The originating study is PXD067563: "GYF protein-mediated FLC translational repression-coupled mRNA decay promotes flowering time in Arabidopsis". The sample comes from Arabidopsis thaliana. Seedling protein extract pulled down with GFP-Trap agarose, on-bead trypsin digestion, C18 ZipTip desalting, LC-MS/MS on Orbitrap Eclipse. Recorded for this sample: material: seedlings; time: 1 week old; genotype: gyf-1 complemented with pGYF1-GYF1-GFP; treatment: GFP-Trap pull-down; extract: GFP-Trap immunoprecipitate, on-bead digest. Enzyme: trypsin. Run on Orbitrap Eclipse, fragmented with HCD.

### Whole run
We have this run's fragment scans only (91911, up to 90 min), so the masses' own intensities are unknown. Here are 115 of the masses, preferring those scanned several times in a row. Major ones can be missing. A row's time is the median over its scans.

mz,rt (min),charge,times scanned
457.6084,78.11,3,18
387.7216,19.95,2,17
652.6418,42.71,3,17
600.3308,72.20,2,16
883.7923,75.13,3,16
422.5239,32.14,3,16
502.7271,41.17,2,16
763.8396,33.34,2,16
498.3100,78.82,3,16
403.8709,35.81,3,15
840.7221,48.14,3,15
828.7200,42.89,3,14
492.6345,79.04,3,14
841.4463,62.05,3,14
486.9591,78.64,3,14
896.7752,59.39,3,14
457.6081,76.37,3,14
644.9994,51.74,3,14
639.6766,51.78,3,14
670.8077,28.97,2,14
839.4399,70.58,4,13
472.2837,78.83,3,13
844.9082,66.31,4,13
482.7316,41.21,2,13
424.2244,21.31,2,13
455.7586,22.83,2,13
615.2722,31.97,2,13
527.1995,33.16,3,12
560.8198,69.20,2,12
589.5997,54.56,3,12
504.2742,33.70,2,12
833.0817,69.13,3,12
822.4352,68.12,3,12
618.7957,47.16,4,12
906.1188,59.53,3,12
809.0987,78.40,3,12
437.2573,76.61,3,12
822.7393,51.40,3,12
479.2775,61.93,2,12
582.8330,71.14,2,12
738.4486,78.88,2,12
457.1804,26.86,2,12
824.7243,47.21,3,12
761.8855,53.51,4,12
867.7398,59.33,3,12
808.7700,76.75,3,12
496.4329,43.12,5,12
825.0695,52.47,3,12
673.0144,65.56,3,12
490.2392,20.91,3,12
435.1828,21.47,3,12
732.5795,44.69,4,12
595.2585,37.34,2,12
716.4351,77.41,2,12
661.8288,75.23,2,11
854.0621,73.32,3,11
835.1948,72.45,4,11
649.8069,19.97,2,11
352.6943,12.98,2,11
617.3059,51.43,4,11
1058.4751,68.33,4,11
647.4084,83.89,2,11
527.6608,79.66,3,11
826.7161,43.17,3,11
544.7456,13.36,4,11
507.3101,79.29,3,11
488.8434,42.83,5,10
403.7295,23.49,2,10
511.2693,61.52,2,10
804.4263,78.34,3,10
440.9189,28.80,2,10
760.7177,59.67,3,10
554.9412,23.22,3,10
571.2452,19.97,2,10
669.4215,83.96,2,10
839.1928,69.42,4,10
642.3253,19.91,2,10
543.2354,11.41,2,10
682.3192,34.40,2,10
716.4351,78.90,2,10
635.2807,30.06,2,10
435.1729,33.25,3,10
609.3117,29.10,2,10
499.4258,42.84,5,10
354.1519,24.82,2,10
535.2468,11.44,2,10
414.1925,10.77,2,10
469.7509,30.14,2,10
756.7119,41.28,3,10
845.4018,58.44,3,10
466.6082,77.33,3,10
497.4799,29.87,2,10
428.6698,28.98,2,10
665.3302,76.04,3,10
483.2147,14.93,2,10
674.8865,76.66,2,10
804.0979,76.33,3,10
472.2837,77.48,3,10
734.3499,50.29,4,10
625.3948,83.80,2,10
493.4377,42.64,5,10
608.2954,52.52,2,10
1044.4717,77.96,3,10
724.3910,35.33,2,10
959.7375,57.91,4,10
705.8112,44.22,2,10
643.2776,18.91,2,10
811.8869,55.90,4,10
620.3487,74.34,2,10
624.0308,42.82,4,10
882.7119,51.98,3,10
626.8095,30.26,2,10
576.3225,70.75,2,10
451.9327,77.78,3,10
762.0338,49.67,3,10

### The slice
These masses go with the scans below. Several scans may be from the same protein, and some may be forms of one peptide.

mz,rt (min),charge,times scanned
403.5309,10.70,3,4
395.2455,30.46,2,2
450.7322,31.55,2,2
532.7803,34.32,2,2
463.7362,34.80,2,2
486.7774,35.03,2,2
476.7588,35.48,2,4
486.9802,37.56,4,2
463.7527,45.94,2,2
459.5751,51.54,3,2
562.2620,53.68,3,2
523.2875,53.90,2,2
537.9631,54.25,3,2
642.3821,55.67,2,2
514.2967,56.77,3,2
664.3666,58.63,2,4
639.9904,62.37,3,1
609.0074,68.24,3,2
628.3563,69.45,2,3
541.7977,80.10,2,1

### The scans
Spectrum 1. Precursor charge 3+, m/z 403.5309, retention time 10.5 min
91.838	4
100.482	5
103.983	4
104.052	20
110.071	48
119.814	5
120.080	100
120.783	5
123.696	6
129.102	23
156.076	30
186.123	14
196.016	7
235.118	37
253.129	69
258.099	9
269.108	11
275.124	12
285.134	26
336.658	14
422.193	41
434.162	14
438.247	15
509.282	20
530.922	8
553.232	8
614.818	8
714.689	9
Peak labels: 156.076 is y1; 253.129 is y2; 438.247 is y4; 509.282 is y5; 285.134 is b2; 422.193 is b3; 553.232 is b4; 235.118 is y2-H2O; 186.123 is int. GK; 269.108 is int. HM; 275.124 is int. HH; 104.052 is imm M; 110.071 is imm H; 120.080 is imm F
Candidate: FHHMFAGKPH - 99%

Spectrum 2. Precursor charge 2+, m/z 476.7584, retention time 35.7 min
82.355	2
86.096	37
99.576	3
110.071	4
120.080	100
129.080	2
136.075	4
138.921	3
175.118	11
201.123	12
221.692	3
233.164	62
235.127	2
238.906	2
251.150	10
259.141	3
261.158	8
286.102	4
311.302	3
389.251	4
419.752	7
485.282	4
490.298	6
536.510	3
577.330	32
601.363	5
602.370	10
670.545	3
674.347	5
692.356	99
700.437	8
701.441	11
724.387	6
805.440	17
Peak labels: 175.118 is y1; 389.251 is y3; 490.298 is y4; 577.330 is y5; 692.356 is y6; 805.440 is y7; 261.158 is b2; 259.141 is y2-NH3; 674.347 is y6-H2O; 233.164 is a2; 86.096 is imm L/I; 120.080 is imm F
Candidate: FLDSTLTR - 99%

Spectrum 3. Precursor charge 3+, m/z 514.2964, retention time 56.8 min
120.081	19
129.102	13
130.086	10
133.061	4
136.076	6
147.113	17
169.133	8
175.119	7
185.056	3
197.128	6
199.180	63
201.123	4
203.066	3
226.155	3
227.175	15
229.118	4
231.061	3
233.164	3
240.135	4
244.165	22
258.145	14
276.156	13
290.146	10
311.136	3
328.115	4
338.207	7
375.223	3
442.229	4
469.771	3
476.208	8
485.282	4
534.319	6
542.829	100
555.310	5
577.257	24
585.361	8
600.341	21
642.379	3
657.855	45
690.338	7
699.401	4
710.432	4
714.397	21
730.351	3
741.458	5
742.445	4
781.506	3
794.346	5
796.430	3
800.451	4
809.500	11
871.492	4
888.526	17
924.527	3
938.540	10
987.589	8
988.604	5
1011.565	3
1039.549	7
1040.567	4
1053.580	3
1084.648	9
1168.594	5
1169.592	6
Peak labels: 147.113 is y1; 276.156 is y2; 375.223 is y3; 585.361 is y5; 741.458 is y6; 888.526 is y7; 987.589 is y8; 1084.648 is y9; 542.829 is y9^2+; 600.341 is y10^2+; 657.855 is y11^2+; 714.397 is y12^2+; 227.175 is b2; 1053.580 is b9; 129.102 is y1-H2O; 130.086 is y1-NH3; 258.145 is y2-H2O; 534.319 is y9-NH3^2+; 199.180 is a2; 169.133 is int. PV-CO; 197.128 is int. PV; 201.123 is int. LD-CO; 203.066 is int. DD-CO; 229.118 is int. LD; 231.061 is int. DD; 328.115 is int. DDP; 710.432 is int. PVFRPL; 120.081 is imm F
Candidate: LLDDPVFRPLVEK - 99%

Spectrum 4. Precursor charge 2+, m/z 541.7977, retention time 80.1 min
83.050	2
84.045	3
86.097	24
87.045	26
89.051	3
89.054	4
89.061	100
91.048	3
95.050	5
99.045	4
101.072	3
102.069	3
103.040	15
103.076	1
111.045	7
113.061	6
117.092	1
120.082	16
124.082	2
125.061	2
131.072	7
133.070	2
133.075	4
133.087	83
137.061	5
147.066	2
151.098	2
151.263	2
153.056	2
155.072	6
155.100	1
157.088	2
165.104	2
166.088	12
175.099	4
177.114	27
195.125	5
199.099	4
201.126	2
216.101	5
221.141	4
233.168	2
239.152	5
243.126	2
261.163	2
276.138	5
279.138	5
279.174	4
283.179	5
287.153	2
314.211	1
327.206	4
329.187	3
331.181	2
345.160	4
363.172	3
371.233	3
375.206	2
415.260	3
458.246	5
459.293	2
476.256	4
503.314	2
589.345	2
Peak labels: 166.088 is y1; 279.174 is y2; 276.138 is b2; 363.172 is b3; 476.256 is b4; 589.345 is b5; 261.163 is y2-H2O; 345.160 is b3-H2O; 458.246 is b4-H2O; 84.045 is imm Q-NH3; 86.097 is imm L/I; 101.072 is imm Q; 120.082 is imm F
Candidate: FQSIISQLF - 85%

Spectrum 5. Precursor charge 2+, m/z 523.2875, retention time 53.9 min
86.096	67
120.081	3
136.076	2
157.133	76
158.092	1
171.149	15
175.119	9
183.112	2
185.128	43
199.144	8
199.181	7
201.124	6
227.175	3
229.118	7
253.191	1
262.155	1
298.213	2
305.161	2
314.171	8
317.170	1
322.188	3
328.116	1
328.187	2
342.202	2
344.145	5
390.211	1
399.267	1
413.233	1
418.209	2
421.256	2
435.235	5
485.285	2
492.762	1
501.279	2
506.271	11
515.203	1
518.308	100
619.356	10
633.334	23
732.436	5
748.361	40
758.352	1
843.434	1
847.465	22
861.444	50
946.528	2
Peak labels: 175.119 is y1; 322.188 is y2; 421.256 is y3; 518.308 is y4; 633.334 is y5; 317.170 is y5^2+; 748.361 is y6; 861.444 is y7; 185.128 is b2; 298.213 is b3; 413.233 is b4; 158.092 is y1-NH3; 305.161 is y2-NH3; 501.279 is y4-NH3; 843.434 is y7-H2O; 157.133 is a2; 199.181 is int. LL-CO; 201.124 is int. LD-CO; 227.175 is int. LL; 229.118 is int. LD; 328.116 is int. DDP; 342.202 is int. LLD; 344.145 is int. LDD; 86.096 is imm L/I; 120.081 is imm F
Candidate: ALLDDPVFR - 99%

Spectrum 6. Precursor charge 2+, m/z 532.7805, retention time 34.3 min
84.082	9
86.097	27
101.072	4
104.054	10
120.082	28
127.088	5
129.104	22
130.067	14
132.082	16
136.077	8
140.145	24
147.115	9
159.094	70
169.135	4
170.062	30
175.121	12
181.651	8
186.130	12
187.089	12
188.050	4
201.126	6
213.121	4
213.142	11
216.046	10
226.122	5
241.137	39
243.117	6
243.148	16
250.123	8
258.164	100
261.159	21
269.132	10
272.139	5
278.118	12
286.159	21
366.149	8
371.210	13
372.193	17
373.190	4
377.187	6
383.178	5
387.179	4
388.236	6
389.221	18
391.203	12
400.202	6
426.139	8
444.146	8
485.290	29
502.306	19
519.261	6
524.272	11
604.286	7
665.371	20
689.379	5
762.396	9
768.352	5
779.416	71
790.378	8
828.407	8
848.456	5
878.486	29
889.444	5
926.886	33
Peak labels: 147.115 is y1; 261.159 is y2; 389.221 is y3; 502.306 is y4; 665.371 is y5; 779.416 is y6; 878.486 is y7; 286.159 is b2; 400.202 is b3; 129.104 is y1-H2O; 243.148 is y2-H2O; 371.210 is y3-H2O; 372.193 is y3-NH3; 762.396 is y6-NH3; 383.178 is b3-NH3; 258.164 is a2; 524.272 is p-NH3^2+; 250.123 is int. NY-CO; 278.118 is int. NY; 377.187 is int. VNY; 391.203 is int. NYI; 519.261 is int. NYIQ; 84.082 is imm K-NH3; 86.097 is imm L/I; 101.072 is imm Q; 136.077 is imm Y; 159.094 is imm W
Candidate: WVNYIQNK - 99%

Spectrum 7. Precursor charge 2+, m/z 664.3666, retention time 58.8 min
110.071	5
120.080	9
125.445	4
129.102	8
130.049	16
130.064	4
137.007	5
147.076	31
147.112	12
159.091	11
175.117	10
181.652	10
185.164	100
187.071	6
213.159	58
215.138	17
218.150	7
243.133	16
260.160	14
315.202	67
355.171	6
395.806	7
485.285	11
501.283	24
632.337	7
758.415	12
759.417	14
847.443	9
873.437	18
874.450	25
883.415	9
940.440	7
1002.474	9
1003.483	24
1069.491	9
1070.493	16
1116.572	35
Peak labels: 147.112 is y1; 218.150 is y2; 315.202 is y3; 501.283 is y4; 758.415 is y7; 873.437 is y8; 1002.474 is y9; 213.159 is b2; 129.102 is y1-H2O; 185.164 is a2; 215.138 is int. LE-CO; 243.133 is int. LE; 159.091 is imm W
Candidate: LVLEDGSIWPAK - 99%

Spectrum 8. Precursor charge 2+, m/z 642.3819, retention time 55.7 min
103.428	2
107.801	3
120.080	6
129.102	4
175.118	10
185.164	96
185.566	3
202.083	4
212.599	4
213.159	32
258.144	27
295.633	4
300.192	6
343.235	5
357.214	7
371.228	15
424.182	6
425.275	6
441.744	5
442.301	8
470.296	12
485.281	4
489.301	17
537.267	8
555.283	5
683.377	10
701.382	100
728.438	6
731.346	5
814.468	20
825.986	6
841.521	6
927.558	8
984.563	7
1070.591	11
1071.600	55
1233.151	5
Peak labels: 489.301 is y5; 701.382 is y7; 814.468 is y8; 927.558 is y9; 984.563 is y10; 1071.600 is y11; 213.159 is b2; 300.192 is b3; 357.214 is b4; 470.296 is b5; 129.102 is y1-H2O; 343.235 is y3-H2O; 683.377 is y7-H2O; 185.164 is a2; 442.301 is a5; 258.144 is int. SGL; 371.228 is int. SGLI
Candidate: LVSGLIPDAGTLK - 99%

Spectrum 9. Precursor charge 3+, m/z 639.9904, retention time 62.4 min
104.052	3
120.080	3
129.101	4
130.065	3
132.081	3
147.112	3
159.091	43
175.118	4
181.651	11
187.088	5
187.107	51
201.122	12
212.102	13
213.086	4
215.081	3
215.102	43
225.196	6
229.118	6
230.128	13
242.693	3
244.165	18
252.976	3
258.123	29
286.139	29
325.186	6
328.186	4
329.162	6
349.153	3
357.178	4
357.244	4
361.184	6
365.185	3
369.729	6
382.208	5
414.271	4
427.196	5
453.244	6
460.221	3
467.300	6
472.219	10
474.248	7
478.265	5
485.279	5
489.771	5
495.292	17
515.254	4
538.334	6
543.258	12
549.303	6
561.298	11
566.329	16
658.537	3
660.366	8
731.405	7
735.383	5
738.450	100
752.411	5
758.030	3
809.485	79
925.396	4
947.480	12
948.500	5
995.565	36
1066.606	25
Peak labels: no ion series assigned
Candidate: unidentified
A peptide near this m/z would explain some peaks: DVAWAPNLGLPK/2 at m/z 640.85, with 147.112 is y1; 215.102 is b2; 244.165 is y2; 286.139 is b3; 414.271 is y4; 472.219 is b4; 543.258 is b5; 738.450 is y7; 809.485 is y8; 995.565 is y9; 1066.606 is y10

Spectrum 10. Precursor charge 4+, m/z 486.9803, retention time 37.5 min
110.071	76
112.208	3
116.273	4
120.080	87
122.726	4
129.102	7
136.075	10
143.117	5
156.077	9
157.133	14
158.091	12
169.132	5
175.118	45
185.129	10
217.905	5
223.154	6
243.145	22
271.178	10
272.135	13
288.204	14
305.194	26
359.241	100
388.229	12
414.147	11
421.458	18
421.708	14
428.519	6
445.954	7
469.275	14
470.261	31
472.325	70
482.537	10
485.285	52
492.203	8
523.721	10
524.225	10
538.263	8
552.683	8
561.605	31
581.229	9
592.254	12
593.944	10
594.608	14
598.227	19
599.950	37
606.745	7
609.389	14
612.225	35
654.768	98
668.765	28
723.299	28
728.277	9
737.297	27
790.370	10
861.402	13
Peak labels: 175.118 is y1; 288.204 is y2; 359.241 is y3; 472.325 is y4; 609.389 is y5; 305.194 is y5^2+; 599.950 is y17^3+; 612.225 is b12^2+; 668.765 is b13^2+; 737.297 is b14^2+; 158.091 is y1-NH3; 271.178 is y2-NH3; 157.133 is int. IA-CO; 185.129 is int. IA; 110.071 is imm H; 120.080 is imm F
Candidate: FDAEQAHGANSGIHIALR + a calcium ion in place of two protons (+37.947 Da) (site open) - 40%

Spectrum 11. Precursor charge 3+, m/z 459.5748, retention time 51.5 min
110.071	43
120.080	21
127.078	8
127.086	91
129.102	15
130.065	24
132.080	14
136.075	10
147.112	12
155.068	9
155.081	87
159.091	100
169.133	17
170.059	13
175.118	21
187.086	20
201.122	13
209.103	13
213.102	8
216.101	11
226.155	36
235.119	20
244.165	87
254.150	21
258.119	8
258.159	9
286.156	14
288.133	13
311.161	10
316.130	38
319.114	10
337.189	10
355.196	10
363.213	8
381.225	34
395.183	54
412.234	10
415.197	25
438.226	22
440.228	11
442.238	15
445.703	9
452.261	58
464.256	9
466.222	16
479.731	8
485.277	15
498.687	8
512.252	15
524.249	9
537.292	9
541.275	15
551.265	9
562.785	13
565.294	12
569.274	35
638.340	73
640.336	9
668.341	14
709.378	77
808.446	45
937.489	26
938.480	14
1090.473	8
Peak labels: 147.112 is y1; 244.165 is y2; 381.225 is y3; 452.261 is y4; 638.340 is y5; 709.378 is y6; 355.196 is y6^2+; 808.446 is y7; 937.489 is y8; 155.081 is b2; 254.150 is b3; 440.228 is b4; 569.274 is b5; 668.341 is b6; 129.102 is y1-H2O; 363.213 is y3-H2O; 311.161 is y5-NH3^2+; 551.265 is b5-H2O; 127.086 is a2; 226.155 is a3; 412.234 is a4; 541.275 is a5; 209.103 is int. AH; 235.119 is int. HP; 258.159 is int. VW-CO; 286.156 is int. VW; 288.133 is int. WE-CO; 316.130 is int. WE; 395.183 is int. WAH; 415.197 is int. VWE; 466.222 is int. AWAH; 512.252 is int. PVWE; 110.071 is imm H; 159.091 is imm W
Candidate: GPVWEVAWAHPK - 98%

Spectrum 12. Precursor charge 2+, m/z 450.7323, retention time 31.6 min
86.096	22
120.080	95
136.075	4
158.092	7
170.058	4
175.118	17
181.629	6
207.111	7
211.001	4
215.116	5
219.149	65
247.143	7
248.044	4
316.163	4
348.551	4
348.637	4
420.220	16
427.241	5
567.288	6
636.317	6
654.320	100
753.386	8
Peak labels: 175.118 is y1; 420.220 is y4; 567.288 is y5; 654.320 is y6; 753.386 is y7; 247.143 is b2; 158.092 is y1-NH3; 215.116 is y2-NH3; 316.163 is b3-H2O; 219.149 is a2; 120.080 is imm F
Candidate: FVSFSTGR - 99%

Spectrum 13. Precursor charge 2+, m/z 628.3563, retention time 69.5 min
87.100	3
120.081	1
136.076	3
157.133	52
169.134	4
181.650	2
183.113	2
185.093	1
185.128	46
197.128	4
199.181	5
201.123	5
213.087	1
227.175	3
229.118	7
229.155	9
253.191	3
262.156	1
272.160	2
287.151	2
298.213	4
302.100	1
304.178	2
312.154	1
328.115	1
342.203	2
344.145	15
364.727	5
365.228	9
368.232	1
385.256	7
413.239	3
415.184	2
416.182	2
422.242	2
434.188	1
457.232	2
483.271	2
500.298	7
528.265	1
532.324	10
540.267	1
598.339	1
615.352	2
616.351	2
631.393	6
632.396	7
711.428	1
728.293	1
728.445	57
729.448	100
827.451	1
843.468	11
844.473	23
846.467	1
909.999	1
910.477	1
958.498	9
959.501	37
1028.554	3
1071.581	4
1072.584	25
Against scan 5, the neutral mass is about 210.14 Da heavier. Shared peaks include scan 5's b2, b3 and b4. Shifted by that mass: scan 5's y1 to 385.256 (y3 here), y2 to 532.324 (y4 here), y3 to 631.393 (y5 here), y4 to 728.445 (y6 here), y5 to 843.468 (y7 here).
Peak labels: 229.155 is y2; 385.256 is y3; 532.324 is y4; 631.393 is y5; 728.445 is y6; 364.727 is y6^2+; 843.468 is y7; 422.242 is y7^2+; 958.498 is y8; 1071.581 is y9; 185.128 is b2; 298.213 is b3; 413.239 is b4; 528.265 is b5; 368.232 is y3-NH3; 157.133 is a2; 169.134 is int. PV-CO; 185.093 is int. DP-CO; 197.128 is int. PV; 199.181 is int. LL-CO; 201.123 is int. LD-CO; 213.087 is int. DP; 227.175 is int. LL; 229.118 is int. LD; 304.178 is int. FR; 312.154 is int. DPV; 328.115 is int. DDP; 342.203 is int. LLD; 344.145 is int. LDD; 457.232 is int. LLDD; 500.298 is int. PVFR; 120.081 is imm F
Candidate: ALLDDPVFRPL - 99%

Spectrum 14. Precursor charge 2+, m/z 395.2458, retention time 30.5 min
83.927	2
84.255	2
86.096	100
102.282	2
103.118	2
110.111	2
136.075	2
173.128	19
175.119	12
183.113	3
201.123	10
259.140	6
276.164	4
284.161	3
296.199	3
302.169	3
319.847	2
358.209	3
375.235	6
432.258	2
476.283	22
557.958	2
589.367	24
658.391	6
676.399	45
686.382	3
Peak labels: 175.119 is y1; 276.164 is y2; 375.235 is y3; 476.283 is y4; 589.367 is y5; 676.399 is y6; 201.123 is b2; 259.140 is y2-NH3; 358.209 is y3-NH3; 658.391 is y6-H2O; 183.113 is b2-H2O; 296.199 is b3-H2O; 173.128 is a2; 284.161 is int. SLT-H2O; 302.169 is int. SLT; 86.096 is imm L/I
Candidate: ISLTVTR - 95%

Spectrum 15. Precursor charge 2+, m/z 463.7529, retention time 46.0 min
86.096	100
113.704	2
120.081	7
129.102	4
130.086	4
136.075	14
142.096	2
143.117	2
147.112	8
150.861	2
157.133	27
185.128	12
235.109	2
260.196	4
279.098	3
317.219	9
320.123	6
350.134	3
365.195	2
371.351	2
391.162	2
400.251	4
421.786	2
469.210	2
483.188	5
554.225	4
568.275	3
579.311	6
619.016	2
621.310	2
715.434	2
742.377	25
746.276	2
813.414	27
Peak labels: 147.112 is y1; 260.196 is y2; 317.219 is y3; 579.311 is y5; 742.377 is y6; 813.414 is y7; 185.128 is b2; 129.102 is y1-H2O; 130.086 is y1-NH3; 157.133 is a2; 235.109 is int. AY; 279.098 is int. YD; 320.123 is int. DFG; 350.134 is int. AYD; 483.188 is int. YDFG; 86.096 is imm L/I; 120.081 is imm F; 136.075 is imm Y
Candidate: IAYDFGIK - 99%

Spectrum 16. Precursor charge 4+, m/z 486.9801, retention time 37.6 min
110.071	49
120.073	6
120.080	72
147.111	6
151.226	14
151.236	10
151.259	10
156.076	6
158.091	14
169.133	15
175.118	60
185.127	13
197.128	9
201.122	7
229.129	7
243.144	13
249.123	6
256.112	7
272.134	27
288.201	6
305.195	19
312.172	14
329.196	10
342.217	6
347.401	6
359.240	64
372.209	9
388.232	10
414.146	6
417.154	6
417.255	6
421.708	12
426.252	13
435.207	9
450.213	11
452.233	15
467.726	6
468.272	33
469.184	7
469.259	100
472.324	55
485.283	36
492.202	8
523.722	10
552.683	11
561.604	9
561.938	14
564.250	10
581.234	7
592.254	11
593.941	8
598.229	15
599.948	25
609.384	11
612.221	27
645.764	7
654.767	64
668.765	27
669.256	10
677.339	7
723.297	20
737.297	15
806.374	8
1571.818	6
Peak labels: 175.118 is y1; 288.201 is y2; 359.240 is y3; 472.324 is y4; 609.384 is y5; 305.195 is y5^2+; 806.374 is y15^2+; 561.604 is y16^3+; 599.948 is y17^3+; 450.213 is y17^4+; 612.221 is b12^2+; 668.765 is b13^2+; 737.297 is b14^2+; 158.091 is y1-NH3; 342.217 is y3-NH3; 185.127 is int. IA; 110.071 is imm H; 120.080 is imm F; 561.938 is y16^3+ M+1
Candidate: FDAEQAHGANSGIHIALR with a calcium ion in place of two protons (+37.947 Da); the site is not settled - 90%

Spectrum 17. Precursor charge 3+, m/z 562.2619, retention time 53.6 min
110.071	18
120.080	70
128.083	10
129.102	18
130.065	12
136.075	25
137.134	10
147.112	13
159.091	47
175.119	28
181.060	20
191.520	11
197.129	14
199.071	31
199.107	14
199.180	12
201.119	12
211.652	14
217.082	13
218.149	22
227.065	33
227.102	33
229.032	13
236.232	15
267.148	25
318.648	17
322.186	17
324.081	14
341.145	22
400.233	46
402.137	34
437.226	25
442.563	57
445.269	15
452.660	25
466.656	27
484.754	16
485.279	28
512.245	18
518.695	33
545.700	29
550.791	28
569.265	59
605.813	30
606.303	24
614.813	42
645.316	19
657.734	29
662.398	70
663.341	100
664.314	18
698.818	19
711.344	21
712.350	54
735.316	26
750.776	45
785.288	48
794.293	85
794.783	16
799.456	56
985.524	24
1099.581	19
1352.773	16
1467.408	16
Peak labels: 175.119 is y1; 322.186 is y2; 662.398 is y5; 799.456 is y6; 400.233 is y6^2+; 1099.581 is y8; 614.813 is y9^2+; 663.341 is y10^2+; 442.563 is y10^3+; 484.754 is y7-NH3^2+; 605.813 is y9-H2O^2+; 606.303 is y9-NH3^2+; 227.065 is b2-H2O; 217.082 is a2; 341.145 is int. PEN; 110.071 is imm H; 120.080 is imm F; 159.091 is imm W
Candidate: EDDPENWHVQIFR - 99%

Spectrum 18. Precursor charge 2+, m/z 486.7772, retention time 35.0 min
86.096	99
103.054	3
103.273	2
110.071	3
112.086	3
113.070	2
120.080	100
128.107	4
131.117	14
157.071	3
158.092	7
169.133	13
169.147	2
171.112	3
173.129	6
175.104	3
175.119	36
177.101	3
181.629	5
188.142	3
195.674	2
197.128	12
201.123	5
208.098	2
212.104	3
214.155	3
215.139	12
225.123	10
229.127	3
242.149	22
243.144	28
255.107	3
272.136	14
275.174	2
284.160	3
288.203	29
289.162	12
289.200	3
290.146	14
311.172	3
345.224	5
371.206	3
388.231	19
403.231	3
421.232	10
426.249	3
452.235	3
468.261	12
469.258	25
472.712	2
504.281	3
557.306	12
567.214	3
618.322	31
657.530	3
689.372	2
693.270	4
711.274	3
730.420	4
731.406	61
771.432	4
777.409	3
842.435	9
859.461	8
Peak labels: 175.119 is y1; 288.203 is y2; 403.231 is y3; 504.281 is y4; 618.322 is y5; 731.406 is y6; 859.461 is y7; 242.149 is b2; 158.092 is y1-NH3; 842.435 is y7-NH3; 421.232 is y7-H2O^2+; 225.123 is b2-NH3; 214.155 is a2; 86.096 is imm L/I; 112.086 is imm R-NH3
Candidate: IQINTDLR - 99%

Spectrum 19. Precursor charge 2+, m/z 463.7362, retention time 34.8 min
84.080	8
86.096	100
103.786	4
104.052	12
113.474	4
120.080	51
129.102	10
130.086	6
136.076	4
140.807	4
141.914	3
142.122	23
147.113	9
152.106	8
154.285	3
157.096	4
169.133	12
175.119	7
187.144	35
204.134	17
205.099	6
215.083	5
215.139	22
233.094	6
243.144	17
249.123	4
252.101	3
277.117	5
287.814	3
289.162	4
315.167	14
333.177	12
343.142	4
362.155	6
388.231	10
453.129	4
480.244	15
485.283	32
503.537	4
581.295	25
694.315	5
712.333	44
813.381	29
Peak labels: 147.113 is y1; 204.134 is y2; 333.177 is y3; 480.244 is y4; 581.295 is y5; 712.333 is y6; 813.381 is y7; 215.139 is b2; 129.102 is y1-H2O; 130.086 is y1-NH3; 315.167 is y3-H2O; 187.144 is a2; 205.099 is int. TM-CO; 215.083 is int. TM-H2O; 233.094 is int. TM; 249.123 is int. TF; 277.117 is int. FE; 84.080 is imm K-NH3; 86.096 is imm L/I; 104.052 is imm M; 120.080 is imm F
Candidate: LTMTFEGK - 99%

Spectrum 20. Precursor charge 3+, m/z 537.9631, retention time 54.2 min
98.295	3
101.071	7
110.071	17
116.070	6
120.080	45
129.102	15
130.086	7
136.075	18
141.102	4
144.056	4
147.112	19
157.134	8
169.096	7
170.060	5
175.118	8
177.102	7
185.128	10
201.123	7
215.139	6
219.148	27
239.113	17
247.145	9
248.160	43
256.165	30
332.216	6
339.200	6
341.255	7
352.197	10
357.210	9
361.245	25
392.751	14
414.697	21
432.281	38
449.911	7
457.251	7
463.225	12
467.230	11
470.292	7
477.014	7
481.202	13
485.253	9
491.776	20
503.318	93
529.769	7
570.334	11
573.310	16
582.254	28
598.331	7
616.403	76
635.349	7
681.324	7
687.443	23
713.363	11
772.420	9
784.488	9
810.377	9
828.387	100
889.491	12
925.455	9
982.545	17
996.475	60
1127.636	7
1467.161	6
Peak labels: 147.112 is y1; 248.160 is y2; 361.245 is y3; 432.281 is y4; 503.318 is y5; 616.403 is y6; 687.443 is y7; 784.488 is y8; 392.751 is y8^2+; 1127.636 is y11; 247.145 is b2; 485.253 is b4; 598.331 is b5; 713.363 is b6; 828.387 is b7; 414.697 is b7^2+; 925.455 is b8; 463.225 is b8^2+; 996.475 is b9; 129.102 is y1-H2O; 130.086 is y1-NH3; 116.070 is y2-NH3^2+; 810.377 is b7-H2O; 219.148 is a2; 141.102 is int. PA-CO; 157.134 is int. AI-CO; 169.096 is int. PA; 185.128 is int. AI; 201.123 is int. VT; 215.139 is int. LT; 239.113 is int. TH; 256.165 is int. AIA; 352.197 is int. THI; 357.210 is int. AALT; 481.202 is int. HIDD; 110.071 is imm H; 120.080 is imm F
Candidate: FVTHIDDPAIAALTK - 99%

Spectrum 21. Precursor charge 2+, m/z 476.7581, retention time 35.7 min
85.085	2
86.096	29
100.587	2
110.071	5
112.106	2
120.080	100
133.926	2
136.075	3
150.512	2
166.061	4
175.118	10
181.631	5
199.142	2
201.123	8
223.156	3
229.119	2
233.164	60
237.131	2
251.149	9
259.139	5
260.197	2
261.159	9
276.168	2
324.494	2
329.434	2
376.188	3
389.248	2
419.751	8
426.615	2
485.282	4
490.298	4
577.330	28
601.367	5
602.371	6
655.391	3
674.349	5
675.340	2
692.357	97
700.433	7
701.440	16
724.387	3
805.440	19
Same precursor as scan 2 and at about the same time. The peaks in common include that scan's b2, y1, y3, y4, y5, y6 and y7.
Peak labels: 175.118 is y1; 276.168 is y2; 389.248 is y3; 490.298 is y4; 577.330 is y5; 692.357 is y6; 805.440 is y7; 261.159 is b2; 376.188 is b3; 259.139 is y2-NH3; 674.349 is y6-H2O; 233.164 is a2; 201.123 is int. LD-CO; 229.119 is int. LD; 86.096 is imm L/I; 120.080 is imm F
Candidate: FLDSTLTR - 99%

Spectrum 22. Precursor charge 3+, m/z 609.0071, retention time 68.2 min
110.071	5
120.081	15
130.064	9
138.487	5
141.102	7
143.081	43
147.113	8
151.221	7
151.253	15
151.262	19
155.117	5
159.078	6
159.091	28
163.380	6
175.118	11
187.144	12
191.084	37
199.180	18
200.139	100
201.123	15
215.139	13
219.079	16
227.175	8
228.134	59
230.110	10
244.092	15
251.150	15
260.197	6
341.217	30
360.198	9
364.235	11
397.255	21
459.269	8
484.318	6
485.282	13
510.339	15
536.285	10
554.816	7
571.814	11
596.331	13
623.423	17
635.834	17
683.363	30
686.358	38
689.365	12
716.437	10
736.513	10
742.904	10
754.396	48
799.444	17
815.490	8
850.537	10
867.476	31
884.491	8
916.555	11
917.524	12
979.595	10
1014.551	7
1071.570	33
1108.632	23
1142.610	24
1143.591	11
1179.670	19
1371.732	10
Peak labels: 175.118 is y1; 360.198 is y3; 459.269 is y4; 596.331 is y5; 683.363 is y6; 754.396 is y7; 867.476 is y8; 1014.551 is y9; 1071.570 is y10; 536.285 is y10^2+; 1142.610 is y11; 571.814 is y11^2+; 635.834 is y13^2+; 1371.732 is y14; 686.358 is y14^2+; 742.904 is y15^2+; 799.444 is y16^2+; 228.134 is b2; 341.217 is b3; 200.139 is a2; 143.081 is int. AA; 159.078 is int. TG; 187.144 is int. IT-CO; 199.180 is int. IL-CO; 215.139 is int. IT; 227.175 is int. IL; 110.071 is imm H; 120.081 is imm F
Candidate: NILITGAAGFIASHVANR - 99%

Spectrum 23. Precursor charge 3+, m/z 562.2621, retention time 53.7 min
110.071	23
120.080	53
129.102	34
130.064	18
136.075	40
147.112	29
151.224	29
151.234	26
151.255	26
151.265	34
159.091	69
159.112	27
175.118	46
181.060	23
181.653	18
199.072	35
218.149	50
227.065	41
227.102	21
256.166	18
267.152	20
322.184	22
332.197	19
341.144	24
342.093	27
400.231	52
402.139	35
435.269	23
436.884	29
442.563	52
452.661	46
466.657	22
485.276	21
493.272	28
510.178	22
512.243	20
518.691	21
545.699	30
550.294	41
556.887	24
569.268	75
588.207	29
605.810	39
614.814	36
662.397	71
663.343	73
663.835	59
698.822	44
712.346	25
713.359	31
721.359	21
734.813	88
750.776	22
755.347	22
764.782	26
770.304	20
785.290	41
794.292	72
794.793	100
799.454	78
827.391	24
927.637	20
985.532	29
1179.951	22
Same precursor as scan 17 and at about the same time. The peaks in common include scan 17's y1, y2, y5, y6, y6^2+, y9^2+, y10^2+ and y10^3+.
Peak labels: 175.118 is y1; 322.184 is y2; 435.269 is y3; 662.397 is y5; 799.454 is y6; 400.231 is y6^2+; 985.532 is y7; 493.272 is y7^2+; 550.294 is y8^2+; 614.814 is y9^2+; 663.343 is y10^2+; 442.563 is y10^3+; 605.810 is y9-H2O^2+; 712.346 is y11-NH3^2+; 227.065 is b2-H2O; 342.093 is b3-H2O; 341.144 is int. PEN; 110.071 is imm H; 120.080 is imm F; 159.091 is imm W
Candidate: EDDPENWHVQIFR - 99%

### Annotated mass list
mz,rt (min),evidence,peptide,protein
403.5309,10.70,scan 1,FHHMFAGKPH,MLP34 (or a close relative)
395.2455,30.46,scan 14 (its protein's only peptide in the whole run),ISLTVTR,UGT72B1 (or a close relative) (rests on one peptide)
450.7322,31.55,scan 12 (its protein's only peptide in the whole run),FVSFSTGR,CYP79F1 (or a close relative) (rests on one peptide)
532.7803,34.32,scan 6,WVNYIQNK,"Nucleic acid-binding, OB-fold-like protein (Q93VB0)"
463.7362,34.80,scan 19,LTMTFEGK,CICDH
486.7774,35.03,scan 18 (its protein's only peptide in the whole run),IQINTDLR,PPOX2 (rests on one peptide)
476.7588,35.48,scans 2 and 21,FLDSTLTR,CTP synthase (A0A5S9XBQ0)
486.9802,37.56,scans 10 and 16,FDAEQAHGANSGIHIALR + a calcium ion in place of two protons (+37.947 Da) (site open),APX1
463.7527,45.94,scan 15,IAYDFGIK,CARA
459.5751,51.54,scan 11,GPVWEVAWAHPK,SEC13B
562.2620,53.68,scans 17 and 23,EDDPENWHVQIFR,PLDDELTA
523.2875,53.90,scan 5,ALLDDPVFR,APX1
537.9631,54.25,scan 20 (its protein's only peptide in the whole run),FVTHIDDPAIAALTK,Methyltransferase type 11 domain-containing protein (A0A178UTX2) (rests on one peptide)
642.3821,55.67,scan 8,LVSGLIPDAGTLK,hypothetical protein (A0A7G2EKA0)
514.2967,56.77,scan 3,LLDDPVFRPLVEK,APX1
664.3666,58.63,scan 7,LVLEDGSIWPAK,CARA
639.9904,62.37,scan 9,unlabelled,-
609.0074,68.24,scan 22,NILITGAAGFIASHVANR,RHM1 (or a close relative)
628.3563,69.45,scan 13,ALLDDPVFRPL,APX1
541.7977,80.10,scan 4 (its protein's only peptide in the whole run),FQSIISQLF,CLPP5 (rests on one peptide)

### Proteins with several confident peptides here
- Scans 3, 5, 13 and 16: 4 peptides of L-ascorbate peroxidase 1, cytosolic (APX1, Q05431). These scans cover residues 62-79 and 210-223 of its 250 residues. Scan 10 may belong here too.
- Scans 7 and 15: 2 peptides of Carbamoyl phosphate synthase small chain, chloroplastic (CARA, Q9LVW7). These scans cover residues 60-71 and 245-252 of its 430 residues.